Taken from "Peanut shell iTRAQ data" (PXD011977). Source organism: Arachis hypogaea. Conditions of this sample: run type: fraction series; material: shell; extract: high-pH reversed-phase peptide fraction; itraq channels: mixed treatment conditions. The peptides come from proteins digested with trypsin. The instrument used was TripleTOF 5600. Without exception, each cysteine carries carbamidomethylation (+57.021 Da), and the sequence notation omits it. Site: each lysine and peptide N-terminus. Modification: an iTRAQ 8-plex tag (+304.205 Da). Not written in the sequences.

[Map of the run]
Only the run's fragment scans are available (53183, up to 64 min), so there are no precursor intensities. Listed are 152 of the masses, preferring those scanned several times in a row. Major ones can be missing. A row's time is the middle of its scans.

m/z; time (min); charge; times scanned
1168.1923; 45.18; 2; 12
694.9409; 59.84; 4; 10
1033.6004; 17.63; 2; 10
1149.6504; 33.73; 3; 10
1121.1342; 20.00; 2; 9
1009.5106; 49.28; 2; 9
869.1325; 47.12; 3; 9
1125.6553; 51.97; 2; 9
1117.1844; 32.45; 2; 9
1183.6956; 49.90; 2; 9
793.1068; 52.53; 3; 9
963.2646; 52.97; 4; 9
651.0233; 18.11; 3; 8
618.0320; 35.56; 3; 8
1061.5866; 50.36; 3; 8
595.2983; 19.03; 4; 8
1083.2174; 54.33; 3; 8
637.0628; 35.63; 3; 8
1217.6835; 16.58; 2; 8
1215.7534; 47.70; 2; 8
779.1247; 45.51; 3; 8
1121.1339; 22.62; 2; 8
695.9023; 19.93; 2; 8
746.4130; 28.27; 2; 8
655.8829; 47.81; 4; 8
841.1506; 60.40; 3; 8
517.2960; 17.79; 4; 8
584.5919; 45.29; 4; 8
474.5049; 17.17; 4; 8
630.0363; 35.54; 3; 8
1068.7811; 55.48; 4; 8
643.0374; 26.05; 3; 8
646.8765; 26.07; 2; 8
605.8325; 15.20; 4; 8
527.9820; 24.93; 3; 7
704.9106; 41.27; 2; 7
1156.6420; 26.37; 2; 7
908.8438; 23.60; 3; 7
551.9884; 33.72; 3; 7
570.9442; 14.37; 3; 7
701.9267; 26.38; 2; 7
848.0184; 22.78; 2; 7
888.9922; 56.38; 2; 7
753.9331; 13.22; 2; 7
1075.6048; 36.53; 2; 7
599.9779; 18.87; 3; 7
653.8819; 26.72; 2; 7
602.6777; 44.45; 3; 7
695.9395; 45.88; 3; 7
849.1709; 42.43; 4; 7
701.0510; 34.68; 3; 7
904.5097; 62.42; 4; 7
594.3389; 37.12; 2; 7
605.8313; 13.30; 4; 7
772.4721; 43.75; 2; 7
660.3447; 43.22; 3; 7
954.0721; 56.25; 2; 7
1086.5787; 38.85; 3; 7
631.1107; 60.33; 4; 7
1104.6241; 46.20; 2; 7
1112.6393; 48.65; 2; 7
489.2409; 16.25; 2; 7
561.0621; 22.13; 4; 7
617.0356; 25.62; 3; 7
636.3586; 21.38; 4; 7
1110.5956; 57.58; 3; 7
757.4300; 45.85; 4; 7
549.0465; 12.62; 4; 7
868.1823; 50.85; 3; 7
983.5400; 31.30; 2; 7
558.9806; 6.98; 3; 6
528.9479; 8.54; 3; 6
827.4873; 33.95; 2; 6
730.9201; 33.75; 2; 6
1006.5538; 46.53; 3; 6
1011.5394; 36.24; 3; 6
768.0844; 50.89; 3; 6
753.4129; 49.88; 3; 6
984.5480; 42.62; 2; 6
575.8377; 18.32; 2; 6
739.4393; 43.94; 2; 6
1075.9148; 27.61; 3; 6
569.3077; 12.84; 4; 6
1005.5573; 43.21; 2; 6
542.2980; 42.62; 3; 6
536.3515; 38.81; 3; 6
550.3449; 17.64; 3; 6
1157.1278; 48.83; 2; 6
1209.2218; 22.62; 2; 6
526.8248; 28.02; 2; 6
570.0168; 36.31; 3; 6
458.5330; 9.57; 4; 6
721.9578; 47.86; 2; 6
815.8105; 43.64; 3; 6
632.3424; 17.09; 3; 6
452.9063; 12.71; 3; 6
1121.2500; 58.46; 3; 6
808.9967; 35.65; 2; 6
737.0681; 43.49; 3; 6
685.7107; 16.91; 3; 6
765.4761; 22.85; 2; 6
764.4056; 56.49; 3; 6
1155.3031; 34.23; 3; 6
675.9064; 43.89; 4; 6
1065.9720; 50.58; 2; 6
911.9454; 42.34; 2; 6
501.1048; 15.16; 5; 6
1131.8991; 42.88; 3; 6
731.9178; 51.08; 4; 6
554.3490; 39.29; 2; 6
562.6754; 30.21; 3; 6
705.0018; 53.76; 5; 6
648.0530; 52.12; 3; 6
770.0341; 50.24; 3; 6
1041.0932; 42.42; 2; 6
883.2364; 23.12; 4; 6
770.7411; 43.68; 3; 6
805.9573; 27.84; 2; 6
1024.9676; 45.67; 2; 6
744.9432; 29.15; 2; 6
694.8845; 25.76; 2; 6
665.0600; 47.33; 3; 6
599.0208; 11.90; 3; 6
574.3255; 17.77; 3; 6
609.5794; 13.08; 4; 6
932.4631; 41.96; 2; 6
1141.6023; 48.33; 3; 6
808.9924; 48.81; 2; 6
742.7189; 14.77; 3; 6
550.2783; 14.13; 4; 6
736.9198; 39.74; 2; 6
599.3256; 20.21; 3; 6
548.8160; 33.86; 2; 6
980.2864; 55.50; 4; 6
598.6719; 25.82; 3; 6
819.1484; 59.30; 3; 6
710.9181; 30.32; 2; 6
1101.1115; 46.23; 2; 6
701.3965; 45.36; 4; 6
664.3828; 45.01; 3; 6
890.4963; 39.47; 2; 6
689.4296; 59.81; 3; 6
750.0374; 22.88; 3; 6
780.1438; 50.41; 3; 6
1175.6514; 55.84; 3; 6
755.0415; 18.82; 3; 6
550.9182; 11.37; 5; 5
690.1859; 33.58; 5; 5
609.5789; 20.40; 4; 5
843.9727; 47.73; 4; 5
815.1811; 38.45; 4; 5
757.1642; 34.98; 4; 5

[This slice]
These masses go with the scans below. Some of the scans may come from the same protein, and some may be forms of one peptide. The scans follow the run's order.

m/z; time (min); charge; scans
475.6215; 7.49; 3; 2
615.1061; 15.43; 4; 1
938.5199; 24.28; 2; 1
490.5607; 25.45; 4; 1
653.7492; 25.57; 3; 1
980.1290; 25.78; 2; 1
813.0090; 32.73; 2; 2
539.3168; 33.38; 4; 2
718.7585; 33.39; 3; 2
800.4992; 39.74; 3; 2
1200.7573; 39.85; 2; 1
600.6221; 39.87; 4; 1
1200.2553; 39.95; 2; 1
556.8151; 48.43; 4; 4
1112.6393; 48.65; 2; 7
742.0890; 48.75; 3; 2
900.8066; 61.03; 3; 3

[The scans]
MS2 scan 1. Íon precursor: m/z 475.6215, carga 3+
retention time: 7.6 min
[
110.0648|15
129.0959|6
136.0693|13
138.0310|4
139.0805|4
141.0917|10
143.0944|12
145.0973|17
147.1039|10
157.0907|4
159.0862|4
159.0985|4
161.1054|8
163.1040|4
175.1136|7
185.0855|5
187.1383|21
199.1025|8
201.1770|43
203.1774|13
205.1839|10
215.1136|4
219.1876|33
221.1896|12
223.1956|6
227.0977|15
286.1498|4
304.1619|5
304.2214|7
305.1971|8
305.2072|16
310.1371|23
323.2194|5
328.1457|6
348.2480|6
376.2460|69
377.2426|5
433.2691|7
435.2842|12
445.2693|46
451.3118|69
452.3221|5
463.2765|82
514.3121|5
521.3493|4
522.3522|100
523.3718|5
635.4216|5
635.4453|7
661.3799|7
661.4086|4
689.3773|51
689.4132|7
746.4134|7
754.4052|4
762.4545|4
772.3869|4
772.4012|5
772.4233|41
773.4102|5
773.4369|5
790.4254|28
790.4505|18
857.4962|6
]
Identified fragments: 348.2480 = a1; 376.2460 = b1; 433.2691 = y5++; 435.2842 = a2; 445.2693 = b2-H2O; 451.3118 = y1; 463.2765 = b2; 522.3522 = y2; 635.4453 = y3; 661.3799 = a4; 689.3773 = b4; 772.4233 = b5-H2O; 790.4254 = b5
Best hit: ASPETIAK (confidence 99%)

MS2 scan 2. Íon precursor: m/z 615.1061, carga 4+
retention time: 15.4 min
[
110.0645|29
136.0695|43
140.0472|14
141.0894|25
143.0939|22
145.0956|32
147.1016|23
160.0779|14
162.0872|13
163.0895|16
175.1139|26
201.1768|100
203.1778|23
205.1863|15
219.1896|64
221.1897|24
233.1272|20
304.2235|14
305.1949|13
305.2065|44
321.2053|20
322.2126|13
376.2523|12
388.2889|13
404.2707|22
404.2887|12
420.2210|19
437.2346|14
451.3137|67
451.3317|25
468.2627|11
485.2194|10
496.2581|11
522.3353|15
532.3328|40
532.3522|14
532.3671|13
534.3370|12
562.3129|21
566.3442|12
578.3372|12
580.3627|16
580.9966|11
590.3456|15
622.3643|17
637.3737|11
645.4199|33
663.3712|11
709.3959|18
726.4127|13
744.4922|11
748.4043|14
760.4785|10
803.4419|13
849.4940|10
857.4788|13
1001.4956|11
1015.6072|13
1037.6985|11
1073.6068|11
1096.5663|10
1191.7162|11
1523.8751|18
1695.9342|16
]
Identified fragments: 404.2887 = b1; 451.3137 = y1; 532.3328 = b2; 580.3627 = y2; 645.4199 = b3; 709.3959 = y3; 744.4922 = b4; 1695.9342 = y9-H2O
Best hit: VQLVQGKEEEEEK (confidence 85%); else none of these (confidence 15%)

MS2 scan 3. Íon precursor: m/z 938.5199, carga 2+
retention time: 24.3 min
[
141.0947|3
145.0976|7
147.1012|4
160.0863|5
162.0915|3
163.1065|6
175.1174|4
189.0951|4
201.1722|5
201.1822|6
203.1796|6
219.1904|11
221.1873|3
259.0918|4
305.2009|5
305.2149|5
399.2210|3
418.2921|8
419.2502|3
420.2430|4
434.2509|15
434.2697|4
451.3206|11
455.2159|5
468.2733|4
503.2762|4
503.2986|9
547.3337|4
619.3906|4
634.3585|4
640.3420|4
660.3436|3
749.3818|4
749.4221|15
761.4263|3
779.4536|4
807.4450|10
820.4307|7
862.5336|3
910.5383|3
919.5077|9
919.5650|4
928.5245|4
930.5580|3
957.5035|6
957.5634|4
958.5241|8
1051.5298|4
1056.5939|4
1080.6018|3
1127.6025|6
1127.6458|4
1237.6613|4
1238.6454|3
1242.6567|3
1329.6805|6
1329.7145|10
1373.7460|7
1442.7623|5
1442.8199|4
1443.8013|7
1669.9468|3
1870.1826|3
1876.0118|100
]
Identified fragments: 175.1174 = y1; 305.2149 = intact tag; 434.2509 = b1; 503.2986 = y5; 547.3337 = b2; 820.4307 = b5; 919.5077 = b6; 957.5035 = y9; 1127.6025 = y11; 1242.6567 = y12; 1329.6805 = y13; 1442.7623 = y14; 1876.0118 = p
Best hit: EISDAVPIEDVAGTR (confidence 99%)

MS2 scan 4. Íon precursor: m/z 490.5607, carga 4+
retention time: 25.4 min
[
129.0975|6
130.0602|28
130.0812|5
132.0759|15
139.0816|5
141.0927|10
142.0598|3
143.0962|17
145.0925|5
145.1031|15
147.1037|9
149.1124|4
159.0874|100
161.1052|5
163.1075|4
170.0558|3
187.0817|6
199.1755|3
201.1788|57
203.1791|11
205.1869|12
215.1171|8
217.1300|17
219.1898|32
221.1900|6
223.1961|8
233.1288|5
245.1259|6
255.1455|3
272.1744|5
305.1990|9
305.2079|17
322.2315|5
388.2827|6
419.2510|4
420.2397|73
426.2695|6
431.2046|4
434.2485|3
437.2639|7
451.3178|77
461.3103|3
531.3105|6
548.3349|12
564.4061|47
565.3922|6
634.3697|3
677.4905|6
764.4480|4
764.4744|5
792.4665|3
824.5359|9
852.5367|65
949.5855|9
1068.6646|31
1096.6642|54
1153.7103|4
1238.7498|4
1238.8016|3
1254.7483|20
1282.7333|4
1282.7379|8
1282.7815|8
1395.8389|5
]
Identified fragments: 420.2397 = b1; 431.2046 = internal PFW; 451.3178 = y1; 564.4061 = y2; 677.4905 = y3; 824.5359 = a2; 852.5367 = b2; 949.5855 = b3; 1068.6646 = a4; 1096.6642 = b4; 1254.7483 = a5; 1282.7379 = b5; 1395.8389 = b6
Best hit: DKPFWIIK (confidence 99%)

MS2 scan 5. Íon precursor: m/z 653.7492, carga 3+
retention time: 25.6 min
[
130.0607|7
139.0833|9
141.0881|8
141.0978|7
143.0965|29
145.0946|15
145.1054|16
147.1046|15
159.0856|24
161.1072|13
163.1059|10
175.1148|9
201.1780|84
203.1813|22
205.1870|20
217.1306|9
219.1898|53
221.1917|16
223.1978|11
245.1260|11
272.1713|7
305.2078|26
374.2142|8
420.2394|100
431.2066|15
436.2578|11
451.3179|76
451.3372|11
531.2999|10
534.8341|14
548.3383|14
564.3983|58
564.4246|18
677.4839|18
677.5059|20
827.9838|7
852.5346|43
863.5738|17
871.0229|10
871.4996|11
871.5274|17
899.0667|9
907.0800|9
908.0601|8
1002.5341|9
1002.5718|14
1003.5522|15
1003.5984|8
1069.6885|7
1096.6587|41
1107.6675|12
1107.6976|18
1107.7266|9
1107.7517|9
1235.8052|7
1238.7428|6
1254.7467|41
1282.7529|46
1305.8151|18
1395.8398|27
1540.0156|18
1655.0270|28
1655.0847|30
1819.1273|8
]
The same neutral mass as scan 4, in a different charge state and at about the same time. The peaks in common include scan 4's b1, b2, b4, b5, b6, y1, y2 and y3.
Identified fragments: 420.2394 = b1; 431.2066 = internal PFW; 451.3179 = y1; 564.3983 = y2; 677.4839 = y3; 852.5346 = b2; 863.5738 = y4; 1096.6587 = b4; 1107.6976 = y6; 1254.7467 = a5; 1282.7529 = b5; 1395.8398 = b6; 1540.0156 = y7
Best hit: DKPFWIIK (confidence 99%)

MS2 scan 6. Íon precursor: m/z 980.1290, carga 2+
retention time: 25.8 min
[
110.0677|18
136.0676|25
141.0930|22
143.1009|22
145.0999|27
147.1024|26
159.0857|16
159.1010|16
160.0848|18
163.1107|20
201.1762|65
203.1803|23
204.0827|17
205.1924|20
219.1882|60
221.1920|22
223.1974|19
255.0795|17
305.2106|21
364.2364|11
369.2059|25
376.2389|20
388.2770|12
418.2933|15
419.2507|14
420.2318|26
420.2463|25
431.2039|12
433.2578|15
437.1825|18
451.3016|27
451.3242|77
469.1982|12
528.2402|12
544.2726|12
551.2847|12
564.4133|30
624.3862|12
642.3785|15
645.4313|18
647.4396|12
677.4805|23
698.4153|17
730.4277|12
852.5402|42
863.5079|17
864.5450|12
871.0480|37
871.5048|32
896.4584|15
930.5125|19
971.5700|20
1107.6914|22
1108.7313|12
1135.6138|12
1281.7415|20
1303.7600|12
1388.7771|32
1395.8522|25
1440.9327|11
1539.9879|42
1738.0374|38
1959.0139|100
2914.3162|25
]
Same neutral mass as scan 5, in a different charge state and at about the same time. The peaks in common include scan 5's b1, b2, b6, y1, y3, y6 and y7.
Identified fragments: 420.2463 = b1; 451.3242 = y1; 564.4133 = y2; 677.4805 = y3; 698.4153 = b6++; 852.5402 = b2; 863.5079 = internal KPFW; 1107.6914 = y6; 1395.8522 = b6; 1539.9879 = y7
Best hit: DKPFWIIK (confidence 90%)

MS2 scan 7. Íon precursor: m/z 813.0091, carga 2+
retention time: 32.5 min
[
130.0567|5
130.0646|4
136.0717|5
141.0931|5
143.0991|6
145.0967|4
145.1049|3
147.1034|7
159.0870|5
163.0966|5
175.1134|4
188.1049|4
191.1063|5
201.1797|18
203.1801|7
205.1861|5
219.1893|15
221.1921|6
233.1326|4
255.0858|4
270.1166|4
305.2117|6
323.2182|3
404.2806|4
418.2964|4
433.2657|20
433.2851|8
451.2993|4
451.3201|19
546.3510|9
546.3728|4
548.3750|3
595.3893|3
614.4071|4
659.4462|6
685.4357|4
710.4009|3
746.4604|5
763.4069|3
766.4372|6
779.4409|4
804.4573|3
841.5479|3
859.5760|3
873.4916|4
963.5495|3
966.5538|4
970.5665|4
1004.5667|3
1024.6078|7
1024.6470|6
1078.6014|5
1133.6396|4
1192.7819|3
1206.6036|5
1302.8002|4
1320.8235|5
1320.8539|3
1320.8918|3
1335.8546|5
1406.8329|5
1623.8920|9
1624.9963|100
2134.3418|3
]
Identified fragments: 305.2117 = intact tag; 433.2657 = b1; 451.3201 = y1; 546.3510 = b2; 659.4462 = b3; 746.4604 = b4; 766.4372 = y3; 841.5479 = b5-H2O; 966.5538 = y5
Best hit: QILSIWEK (confidence 99%)

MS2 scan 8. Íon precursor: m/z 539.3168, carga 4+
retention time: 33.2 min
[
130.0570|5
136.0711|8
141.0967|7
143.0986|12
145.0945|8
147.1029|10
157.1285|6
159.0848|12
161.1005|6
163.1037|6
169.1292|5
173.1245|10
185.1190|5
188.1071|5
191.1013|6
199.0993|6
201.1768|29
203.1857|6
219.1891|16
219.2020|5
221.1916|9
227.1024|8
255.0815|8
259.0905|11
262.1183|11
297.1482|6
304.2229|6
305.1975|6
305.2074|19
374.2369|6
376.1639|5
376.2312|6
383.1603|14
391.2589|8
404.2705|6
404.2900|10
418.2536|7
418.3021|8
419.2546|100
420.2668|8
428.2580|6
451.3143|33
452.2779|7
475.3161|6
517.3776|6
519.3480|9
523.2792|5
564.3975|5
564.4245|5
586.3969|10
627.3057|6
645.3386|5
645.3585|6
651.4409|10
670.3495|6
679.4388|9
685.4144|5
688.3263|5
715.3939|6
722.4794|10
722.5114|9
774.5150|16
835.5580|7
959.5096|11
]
Identified fragments: 376.1639 = internal NFN; 391.2589 = a1; 419.2546 = b1; 451.3143 = y1; 645.3585 = b3; 651.4409 = y3; 722.4794 = y4; 835.5580 = y5; 959.5096 = b6
Best hit: NPESLNFNVIAISK (confidence 99%)

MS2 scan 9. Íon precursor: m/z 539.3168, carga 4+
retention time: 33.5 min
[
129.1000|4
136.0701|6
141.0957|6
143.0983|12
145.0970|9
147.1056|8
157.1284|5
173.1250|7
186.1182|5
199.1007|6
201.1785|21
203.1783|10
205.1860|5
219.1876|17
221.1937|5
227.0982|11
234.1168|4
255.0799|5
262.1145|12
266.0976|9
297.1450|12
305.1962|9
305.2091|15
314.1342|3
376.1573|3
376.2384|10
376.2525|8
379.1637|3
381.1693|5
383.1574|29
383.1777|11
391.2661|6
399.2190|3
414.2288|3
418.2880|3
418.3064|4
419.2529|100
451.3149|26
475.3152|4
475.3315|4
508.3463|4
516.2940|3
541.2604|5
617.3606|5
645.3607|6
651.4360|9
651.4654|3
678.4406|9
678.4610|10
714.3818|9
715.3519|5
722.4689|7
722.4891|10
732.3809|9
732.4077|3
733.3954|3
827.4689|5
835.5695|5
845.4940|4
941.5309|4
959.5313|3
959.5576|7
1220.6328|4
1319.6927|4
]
The same precursor as scan 8 and at about the same time. Recurring here: that scan's b1, b3, y1, y3, y4 and y5.
Identified fragments: 314.1342 = internal PES; 391.2661 = a1; 418.2880 = y5++; 419.2529 = b1; 451.3149 = y1; 541.2604 = internal PESLN; 617.3606 = a3; 645.3607 = b3; 651.4360 = y3; 714.3818 = b4-H2O; 715.3519 = b4-NH3; 722.4689 = y4; 732.3809 = b4; 827.4689 = b5-H2O; 835.5695 = y5; 1220.6328 = b8; 1319.6927 = b9
Best hit: NPESLNFNVIAISK (confidence 99%)

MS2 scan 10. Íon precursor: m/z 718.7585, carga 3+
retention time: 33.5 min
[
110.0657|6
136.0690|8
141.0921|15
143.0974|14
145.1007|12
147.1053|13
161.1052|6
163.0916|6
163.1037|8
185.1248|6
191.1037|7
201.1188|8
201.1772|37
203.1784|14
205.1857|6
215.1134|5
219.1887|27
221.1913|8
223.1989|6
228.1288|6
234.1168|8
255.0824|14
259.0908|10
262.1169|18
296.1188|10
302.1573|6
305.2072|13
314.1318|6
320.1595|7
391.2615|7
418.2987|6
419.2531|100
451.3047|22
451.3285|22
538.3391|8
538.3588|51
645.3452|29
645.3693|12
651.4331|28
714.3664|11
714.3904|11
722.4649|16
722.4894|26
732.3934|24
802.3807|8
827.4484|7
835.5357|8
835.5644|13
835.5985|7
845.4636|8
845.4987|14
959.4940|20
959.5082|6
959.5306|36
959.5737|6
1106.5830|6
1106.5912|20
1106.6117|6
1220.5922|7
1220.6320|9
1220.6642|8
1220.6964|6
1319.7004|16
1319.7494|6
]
The same neutral mass as scan 8, at another charge and at about the same time. The peaks in common include scan 8's b1, b3, b6, y3, y4 and y5.
Identified fragments: 391.2615 = a1; 419.2531 = b1; 538.3588 = y2; 645.3452 = b3; 651.4331 = y3; 714.3664 = b4-H2O; 722.4649 = y4; 732.3934 = b4; 827.4484 = b5-H2O; 835.5644 = y5; 845.4636 = b5; 959.5082 = b6; 1106.5830 = b7; 1220.6320 = b8; 1319.7004 = b9
Best hit: NPESLNFNVIAISK (confidence 99%)

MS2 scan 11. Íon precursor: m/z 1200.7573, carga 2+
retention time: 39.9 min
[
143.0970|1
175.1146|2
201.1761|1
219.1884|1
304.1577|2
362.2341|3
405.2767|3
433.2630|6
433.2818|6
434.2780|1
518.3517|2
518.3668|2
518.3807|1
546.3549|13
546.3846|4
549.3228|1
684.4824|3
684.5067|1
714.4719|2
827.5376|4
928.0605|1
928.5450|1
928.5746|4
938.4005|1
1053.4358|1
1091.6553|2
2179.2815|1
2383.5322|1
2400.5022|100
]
Identified fragments: 362.2341 = b1; 405.2767 = a2; 433.2630 = b2; 518.3668 = a3; 546.3549 = b3; 684.4824 = y6; 827.5376 = b6; 928.5450 = y8
Best hit: GAIPALPKDEDVLALIR isolated at M+1 (confidence 90%)

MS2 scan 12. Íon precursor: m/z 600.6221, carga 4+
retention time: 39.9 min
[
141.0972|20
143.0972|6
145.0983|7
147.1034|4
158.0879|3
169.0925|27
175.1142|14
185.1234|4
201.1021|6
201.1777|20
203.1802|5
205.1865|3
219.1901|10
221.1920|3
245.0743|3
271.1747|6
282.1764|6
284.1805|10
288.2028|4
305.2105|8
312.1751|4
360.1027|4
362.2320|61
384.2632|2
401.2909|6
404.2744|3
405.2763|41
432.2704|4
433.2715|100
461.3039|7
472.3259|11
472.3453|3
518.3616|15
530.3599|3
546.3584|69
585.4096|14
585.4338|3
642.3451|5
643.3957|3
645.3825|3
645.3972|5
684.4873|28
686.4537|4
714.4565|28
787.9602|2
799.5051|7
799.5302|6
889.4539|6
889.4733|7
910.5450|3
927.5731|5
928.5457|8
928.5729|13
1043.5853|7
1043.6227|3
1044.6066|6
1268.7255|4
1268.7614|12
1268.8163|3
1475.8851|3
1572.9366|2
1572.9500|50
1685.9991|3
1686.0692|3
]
Identified fragments: 271.1747 = y2-NH3; 288.2028 = y2; 360.1027 = internal DED; 362.2320 = b1; 384.2632 = y3-NH3; 401.2909 = y3; 405.2763 = a2; 433.2715 = b2; 472.3259 = y4; 518.3616 = a3; 530.3599 = internal PK; 546.3584 = b3; 585.4096 = y5; 643.3957 = b4; 684.4873 = y6; 686.4537 = a5; 714.4565 = b5; 799.5051 = y7; 889.4539 = internal PKDED; 910.5450 = y8-H2O; 928.5457 = y8; 1043.5853 = y9; 1475.8851 = y10; 1572.9366 = y11; 1685.9991 = y12
Best hit: GAIPALPKDEDVLALIR (confidence 99%)

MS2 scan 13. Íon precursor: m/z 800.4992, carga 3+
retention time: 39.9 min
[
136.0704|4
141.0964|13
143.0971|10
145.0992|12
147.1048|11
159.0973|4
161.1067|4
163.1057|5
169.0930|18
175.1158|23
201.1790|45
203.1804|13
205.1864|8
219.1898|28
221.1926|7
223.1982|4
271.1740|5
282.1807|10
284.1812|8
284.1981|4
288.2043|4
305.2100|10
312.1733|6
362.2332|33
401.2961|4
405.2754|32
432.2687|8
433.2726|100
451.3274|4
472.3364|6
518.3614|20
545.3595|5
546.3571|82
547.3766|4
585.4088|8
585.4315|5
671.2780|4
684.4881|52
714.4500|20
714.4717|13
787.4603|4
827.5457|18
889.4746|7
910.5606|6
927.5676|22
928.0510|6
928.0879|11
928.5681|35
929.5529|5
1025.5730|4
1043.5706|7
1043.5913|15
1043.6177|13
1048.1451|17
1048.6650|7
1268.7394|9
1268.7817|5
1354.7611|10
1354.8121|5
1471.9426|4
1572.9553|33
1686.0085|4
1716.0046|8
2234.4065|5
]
Same neutral mass as scan 12, in a different charge state and at about the same time. Recurring here: that scan's b3, b5, y2, y5, y6, y9, y11 and y12.
Identified fragments: 175.1158 = y1; 271.1740 = y2-NH3; 282.1807 = internal AIP; 284.1981 = internal VLA; 288.2043 = y2; 362.2332 = b1; 405.2754 = a2; 433.2726 = b2; 518.3614 = a3; 546.3571 = b3; 585.4088 = y5; 684.4881 = y6; 714.4500 = b5; 827.5457 = b6; 927.5676 = y14++; 1025.5730 = y9-H2O; 1043.5706 = y9; 1572.9553 = y11; 1686.0085 = y12; 1716.0046 = b11
Best hit: GAIPALPKDEDVLALIR (confidence 99%)

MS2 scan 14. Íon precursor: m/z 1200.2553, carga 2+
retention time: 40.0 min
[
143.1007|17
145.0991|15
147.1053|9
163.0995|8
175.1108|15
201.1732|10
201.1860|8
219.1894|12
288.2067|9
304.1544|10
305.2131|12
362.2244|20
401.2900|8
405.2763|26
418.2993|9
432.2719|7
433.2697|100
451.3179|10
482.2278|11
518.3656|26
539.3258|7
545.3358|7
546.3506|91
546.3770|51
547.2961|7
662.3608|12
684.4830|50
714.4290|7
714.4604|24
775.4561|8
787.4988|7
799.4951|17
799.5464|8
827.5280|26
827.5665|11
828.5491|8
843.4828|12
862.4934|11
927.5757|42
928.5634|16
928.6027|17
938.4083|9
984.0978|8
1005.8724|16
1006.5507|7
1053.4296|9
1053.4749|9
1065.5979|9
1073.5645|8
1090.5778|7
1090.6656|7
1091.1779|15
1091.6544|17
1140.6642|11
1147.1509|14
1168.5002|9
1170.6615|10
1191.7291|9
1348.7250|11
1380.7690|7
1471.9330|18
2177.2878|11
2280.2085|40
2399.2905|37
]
Same neutral mass as scan 13, in a different charge state and at about the same time. Recurring here: that scan's b2, b3, b6, y2 and y6.
Identified fragments: 288.2067 = y2; 305.2131 = intact tag; 401.2900 = y3; 405.2763 = a2; 433.2697 = b2; 518.3656 = a3; 546.3506 = b3; 684.4830 = y6; 799.4951 = y7; 827.5280 = b6; 928.5634 = y8; 984.0978 = y15++; 1191.7291 = p-NH3++; 1471.9330 = b9
Best hit: GAIPALPKDEDVLALIR (confidence 99%)

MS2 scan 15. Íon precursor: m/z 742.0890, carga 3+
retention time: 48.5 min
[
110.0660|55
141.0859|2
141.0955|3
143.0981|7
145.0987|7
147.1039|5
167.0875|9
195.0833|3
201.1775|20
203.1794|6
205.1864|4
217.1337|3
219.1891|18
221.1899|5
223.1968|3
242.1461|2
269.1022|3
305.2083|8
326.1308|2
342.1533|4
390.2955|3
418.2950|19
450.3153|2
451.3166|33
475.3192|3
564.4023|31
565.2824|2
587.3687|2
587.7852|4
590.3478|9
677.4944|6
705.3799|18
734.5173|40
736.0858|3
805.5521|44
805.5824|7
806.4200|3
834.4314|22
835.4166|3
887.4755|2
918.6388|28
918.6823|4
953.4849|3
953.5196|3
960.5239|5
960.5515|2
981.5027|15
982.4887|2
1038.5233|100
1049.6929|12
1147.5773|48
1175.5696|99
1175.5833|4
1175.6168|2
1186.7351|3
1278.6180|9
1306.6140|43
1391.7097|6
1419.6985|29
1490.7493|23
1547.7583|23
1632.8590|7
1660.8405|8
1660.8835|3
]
Identified fragments: 326.1308 = internal GHM; 390.2955 = a1; 418.2950 = b1; 451.3166 = y1; 475.3192 = b2; 564.4023 = y2; 590.3478 = b3; 677.4944 = y3; 705.3799 = b4; 734.5173 = y4; 736.0858 = p-H2O+++; 805.5521 = y5; 834.4314 = b5; 887.4755 = b14++; 918.6388 = y6; 981.5027 = b6; 1038.5233 = b7; 1049.6929 = y7; 1147.5773 = a8; 1175.5696 = b8; 1186.7351 = y8; 1278.6180 = a9; 1306.6140 = b9; 1391.7097 = a10; 1419.6985 = b10; 1490.7493 = b11; 1547.7583 = b12; 1660.8405 = b13
Best hit: LGDDEFGHMLAGILK (confidence 99%)

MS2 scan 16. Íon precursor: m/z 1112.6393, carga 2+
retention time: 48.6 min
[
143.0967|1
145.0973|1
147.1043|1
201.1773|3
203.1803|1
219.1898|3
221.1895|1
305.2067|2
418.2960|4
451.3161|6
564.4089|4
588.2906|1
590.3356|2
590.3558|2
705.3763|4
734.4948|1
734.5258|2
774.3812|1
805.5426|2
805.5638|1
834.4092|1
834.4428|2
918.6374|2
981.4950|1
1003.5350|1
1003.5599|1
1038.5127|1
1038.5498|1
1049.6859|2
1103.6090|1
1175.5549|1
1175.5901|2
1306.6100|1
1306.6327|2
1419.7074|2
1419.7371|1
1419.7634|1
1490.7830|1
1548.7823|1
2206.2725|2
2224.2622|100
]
The same neutral mass as scan 15, in a different charge state and at about the same time. Shared peaks include that scan's b8, b9, b10, y1, y2, y5, y6 and y7.
Identified fragments: 418.2960 = b1; 451.3161 = y1; 564.4089 = y2; 588.2906 = b8++; 590.3356 = b3; 705.3763 = b4; 734.4948 = y4; 774.3812 = b12++; 805.5426 = y5; 834.4092 = b5; 918.6374 = y6; 981.4950 = b6; 1038.5127 = b7; 1049.6859 = y7; 1103.6090 = p-H2O++; 1175.5549 = b8; 1306.6100 = b9; 1419.7074 = b10
Best hit: LGDDEFGHMLAGILK (confidence 99%)

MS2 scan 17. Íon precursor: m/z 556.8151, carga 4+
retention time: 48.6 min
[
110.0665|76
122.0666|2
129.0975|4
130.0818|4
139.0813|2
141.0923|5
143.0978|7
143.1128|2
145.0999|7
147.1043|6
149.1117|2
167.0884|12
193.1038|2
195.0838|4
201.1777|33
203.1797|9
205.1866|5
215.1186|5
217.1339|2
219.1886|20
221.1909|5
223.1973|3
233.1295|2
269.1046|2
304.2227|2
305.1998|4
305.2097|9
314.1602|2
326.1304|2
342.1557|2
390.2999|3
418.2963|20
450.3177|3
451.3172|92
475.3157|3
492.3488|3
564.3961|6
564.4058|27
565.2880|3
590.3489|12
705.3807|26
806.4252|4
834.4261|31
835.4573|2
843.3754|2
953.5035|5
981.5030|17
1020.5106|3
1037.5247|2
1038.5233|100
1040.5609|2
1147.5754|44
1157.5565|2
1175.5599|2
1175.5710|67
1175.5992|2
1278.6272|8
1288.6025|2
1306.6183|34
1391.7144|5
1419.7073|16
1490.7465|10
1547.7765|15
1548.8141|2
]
The same neutral mass as scan 15, in a different charge state and at about the same time. The peaks in common include that scan's b7, b8, b9, b10, b11, b12, y1 and y2.
Identified fragments: 326.1304 = internal GHM; 390.2999 = a1; 418.2963 = b1; 451.3172 = y1; 475.3157 = b2; 564.4058 = y2; 590.3489 = b3; 705.3807 = b4; 806.4252 = a5; 834.4261 = b5; 953.5035 = a6; 981.5030 = b6; 1020.5106 = b7-H2O; 1038.5233 = b7; 1147.5754 = a8; 1157.5565 = b8-H2O; 1175.5599 = b8; 1278.6272 = a9; 1288.6025 = b9-H2O; 1306.6183 = b9; 1391.7144 = a10; 1419.7073 = b10; 1490.7465 = b11; 1547.7765 = b12
Best hit: LGDDEFGHMLAGILK (confidence 99%)

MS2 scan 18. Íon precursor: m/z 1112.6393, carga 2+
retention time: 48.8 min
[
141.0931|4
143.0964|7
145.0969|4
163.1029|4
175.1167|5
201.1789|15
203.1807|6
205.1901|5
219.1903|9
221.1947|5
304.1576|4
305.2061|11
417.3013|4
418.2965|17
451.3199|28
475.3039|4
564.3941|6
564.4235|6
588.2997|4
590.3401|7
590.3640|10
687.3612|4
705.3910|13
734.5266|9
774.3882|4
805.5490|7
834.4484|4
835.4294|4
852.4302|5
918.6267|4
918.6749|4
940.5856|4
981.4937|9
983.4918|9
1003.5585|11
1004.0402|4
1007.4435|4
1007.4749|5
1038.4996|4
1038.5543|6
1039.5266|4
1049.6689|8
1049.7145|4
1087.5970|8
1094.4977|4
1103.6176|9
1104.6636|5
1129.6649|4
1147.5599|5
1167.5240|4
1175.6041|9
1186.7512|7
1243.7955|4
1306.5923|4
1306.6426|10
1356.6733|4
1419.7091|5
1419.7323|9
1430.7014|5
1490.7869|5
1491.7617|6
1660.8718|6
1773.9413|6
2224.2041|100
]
Same precursor as scan 16 and at about the same time. The peaks in common include that scan's b7, b9, b10, b12++, y1, y5, y6 and y7.
Identified fragments: 418.2965 = b1; 451.3199 = y1; 564.3941 = y2; 590.3401 = b3; 687.3612 = b4-H2O; 774.3882 = b12++; 805.5490 = y5; 918.6267 = y6; 981.4937 = b6; 1038.4996 = b7; 1049.6689 = y7; 1103.6176 = p-H2O++; 1186.7512 = y8; 1306.5923 = b9; 1419.7091 = b10; 1773.9413 = b14
Best hit: LGDDEFGHMLAGILK (confidence 99%)

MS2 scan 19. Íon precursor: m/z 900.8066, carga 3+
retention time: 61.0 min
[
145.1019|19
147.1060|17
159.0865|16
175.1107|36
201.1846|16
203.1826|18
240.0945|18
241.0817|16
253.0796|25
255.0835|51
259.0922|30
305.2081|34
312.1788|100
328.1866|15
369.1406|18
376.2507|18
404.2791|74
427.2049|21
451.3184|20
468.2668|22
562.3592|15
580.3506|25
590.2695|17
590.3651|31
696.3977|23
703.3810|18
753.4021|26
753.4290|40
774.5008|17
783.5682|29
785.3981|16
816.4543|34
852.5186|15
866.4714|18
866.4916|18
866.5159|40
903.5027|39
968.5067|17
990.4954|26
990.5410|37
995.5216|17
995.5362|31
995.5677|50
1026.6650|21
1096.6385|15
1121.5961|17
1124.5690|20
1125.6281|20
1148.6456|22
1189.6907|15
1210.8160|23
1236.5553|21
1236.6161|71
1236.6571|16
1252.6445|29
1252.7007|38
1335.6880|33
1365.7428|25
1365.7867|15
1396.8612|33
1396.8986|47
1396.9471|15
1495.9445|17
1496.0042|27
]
Identified fragments: 312.1788 = y2; 328.1866 = internal LVD; 427.2049 = y3; 468.2668 = b1; 590.2695 = y4; 696.3977 = b3; 753.4021 = b4; 866.4916 = b5; 990.4954 = y8; 995.5362 = b6; 1124.5690 = b7; 1236.5553 = y10; 1252.6445 = b8; 1365.7428 = b9
Best hit: YLDGLEEQLVDMSSLLYDHR (confidence 99%)

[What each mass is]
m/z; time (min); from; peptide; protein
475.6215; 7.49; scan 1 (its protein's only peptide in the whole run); ASPETIAK; fructose-bisphosphate aldolase (A0A445AID0) (rests on one peptide)
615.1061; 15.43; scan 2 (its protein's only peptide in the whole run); VQLVQGKEEEEEK; 5-oxoprolinase (A0A445EEG1) (rests on one peptide)
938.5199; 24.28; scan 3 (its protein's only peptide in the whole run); EISDAVPIEDVAGTR; NADP-dependent oxidoreductase domain-containing protein (A0A444XPW6) (rests on one peptide)
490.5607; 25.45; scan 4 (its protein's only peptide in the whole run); DKPFWIIK; Cysteine proteinase (A0A444YGD5) (rests on one peptide)
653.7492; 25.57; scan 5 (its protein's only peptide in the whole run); DKPFWIIK; Cysteine proteinase (A0A444YGD5) (rests on one peptide)
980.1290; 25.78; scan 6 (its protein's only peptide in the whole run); DKPFWIIK; Cysteine proteinase (A0A444YGD5) (rests on one peptide)
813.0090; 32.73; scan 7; QILSIWEK; fructokinase (A0A445BV50)
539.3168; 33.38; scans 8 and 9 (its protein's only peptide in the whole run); NPESLNFNVIAISK; Ubiquitin carboxyl-terminal hydrolase (A0A445ASA2) (rests on one peptide)
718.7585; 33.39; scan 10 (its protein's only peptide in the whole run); NPESLNFNVIAISK; Ubiquitin carboxyl-terminal hydrolase (A0A445ASA2) (rests on one peptide)
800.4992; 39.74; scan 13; GAIPALPKDEDVLALIR; fructokinase (A0A445BV50)
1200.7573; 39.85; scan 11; GAIPALPKDEDVLALIR isolated at M+1; fructokinase (A0A445BV50)
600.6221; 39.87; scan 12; GAIPALPKDEDVLALIR; fructokinase (A0A445BV50)
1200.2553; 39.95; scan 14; GAIPALPKDEDVLALIR; fructokinase (A0A445BV50)
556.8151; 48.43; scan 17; LGDDEFGHMLAGILK; fructokinase (A0A445BV50)
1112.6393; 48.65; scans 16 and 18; LGDDEFGHMLAGILK; fructokinase (A0A445BV50)
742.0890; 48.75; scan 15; LGDDEFGHMLAGILK; fructokinase (A0A445BV50)
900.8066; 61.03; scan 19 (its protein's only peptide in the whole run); YLDGLEEQLVDMSSLLYDHR; DUF7906 domain-containing protein (A0A445EMB8) (rests on one peptide)

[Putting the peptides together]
- Scans 7, 11, 12, 13, 14, 15, 16, 17 and 18: 3 peptides of fructokinase (Ahy_A08g039047, A0A445BV50). These scans cover residues 68-82, 192-199 and 312-328 of its 330 residues.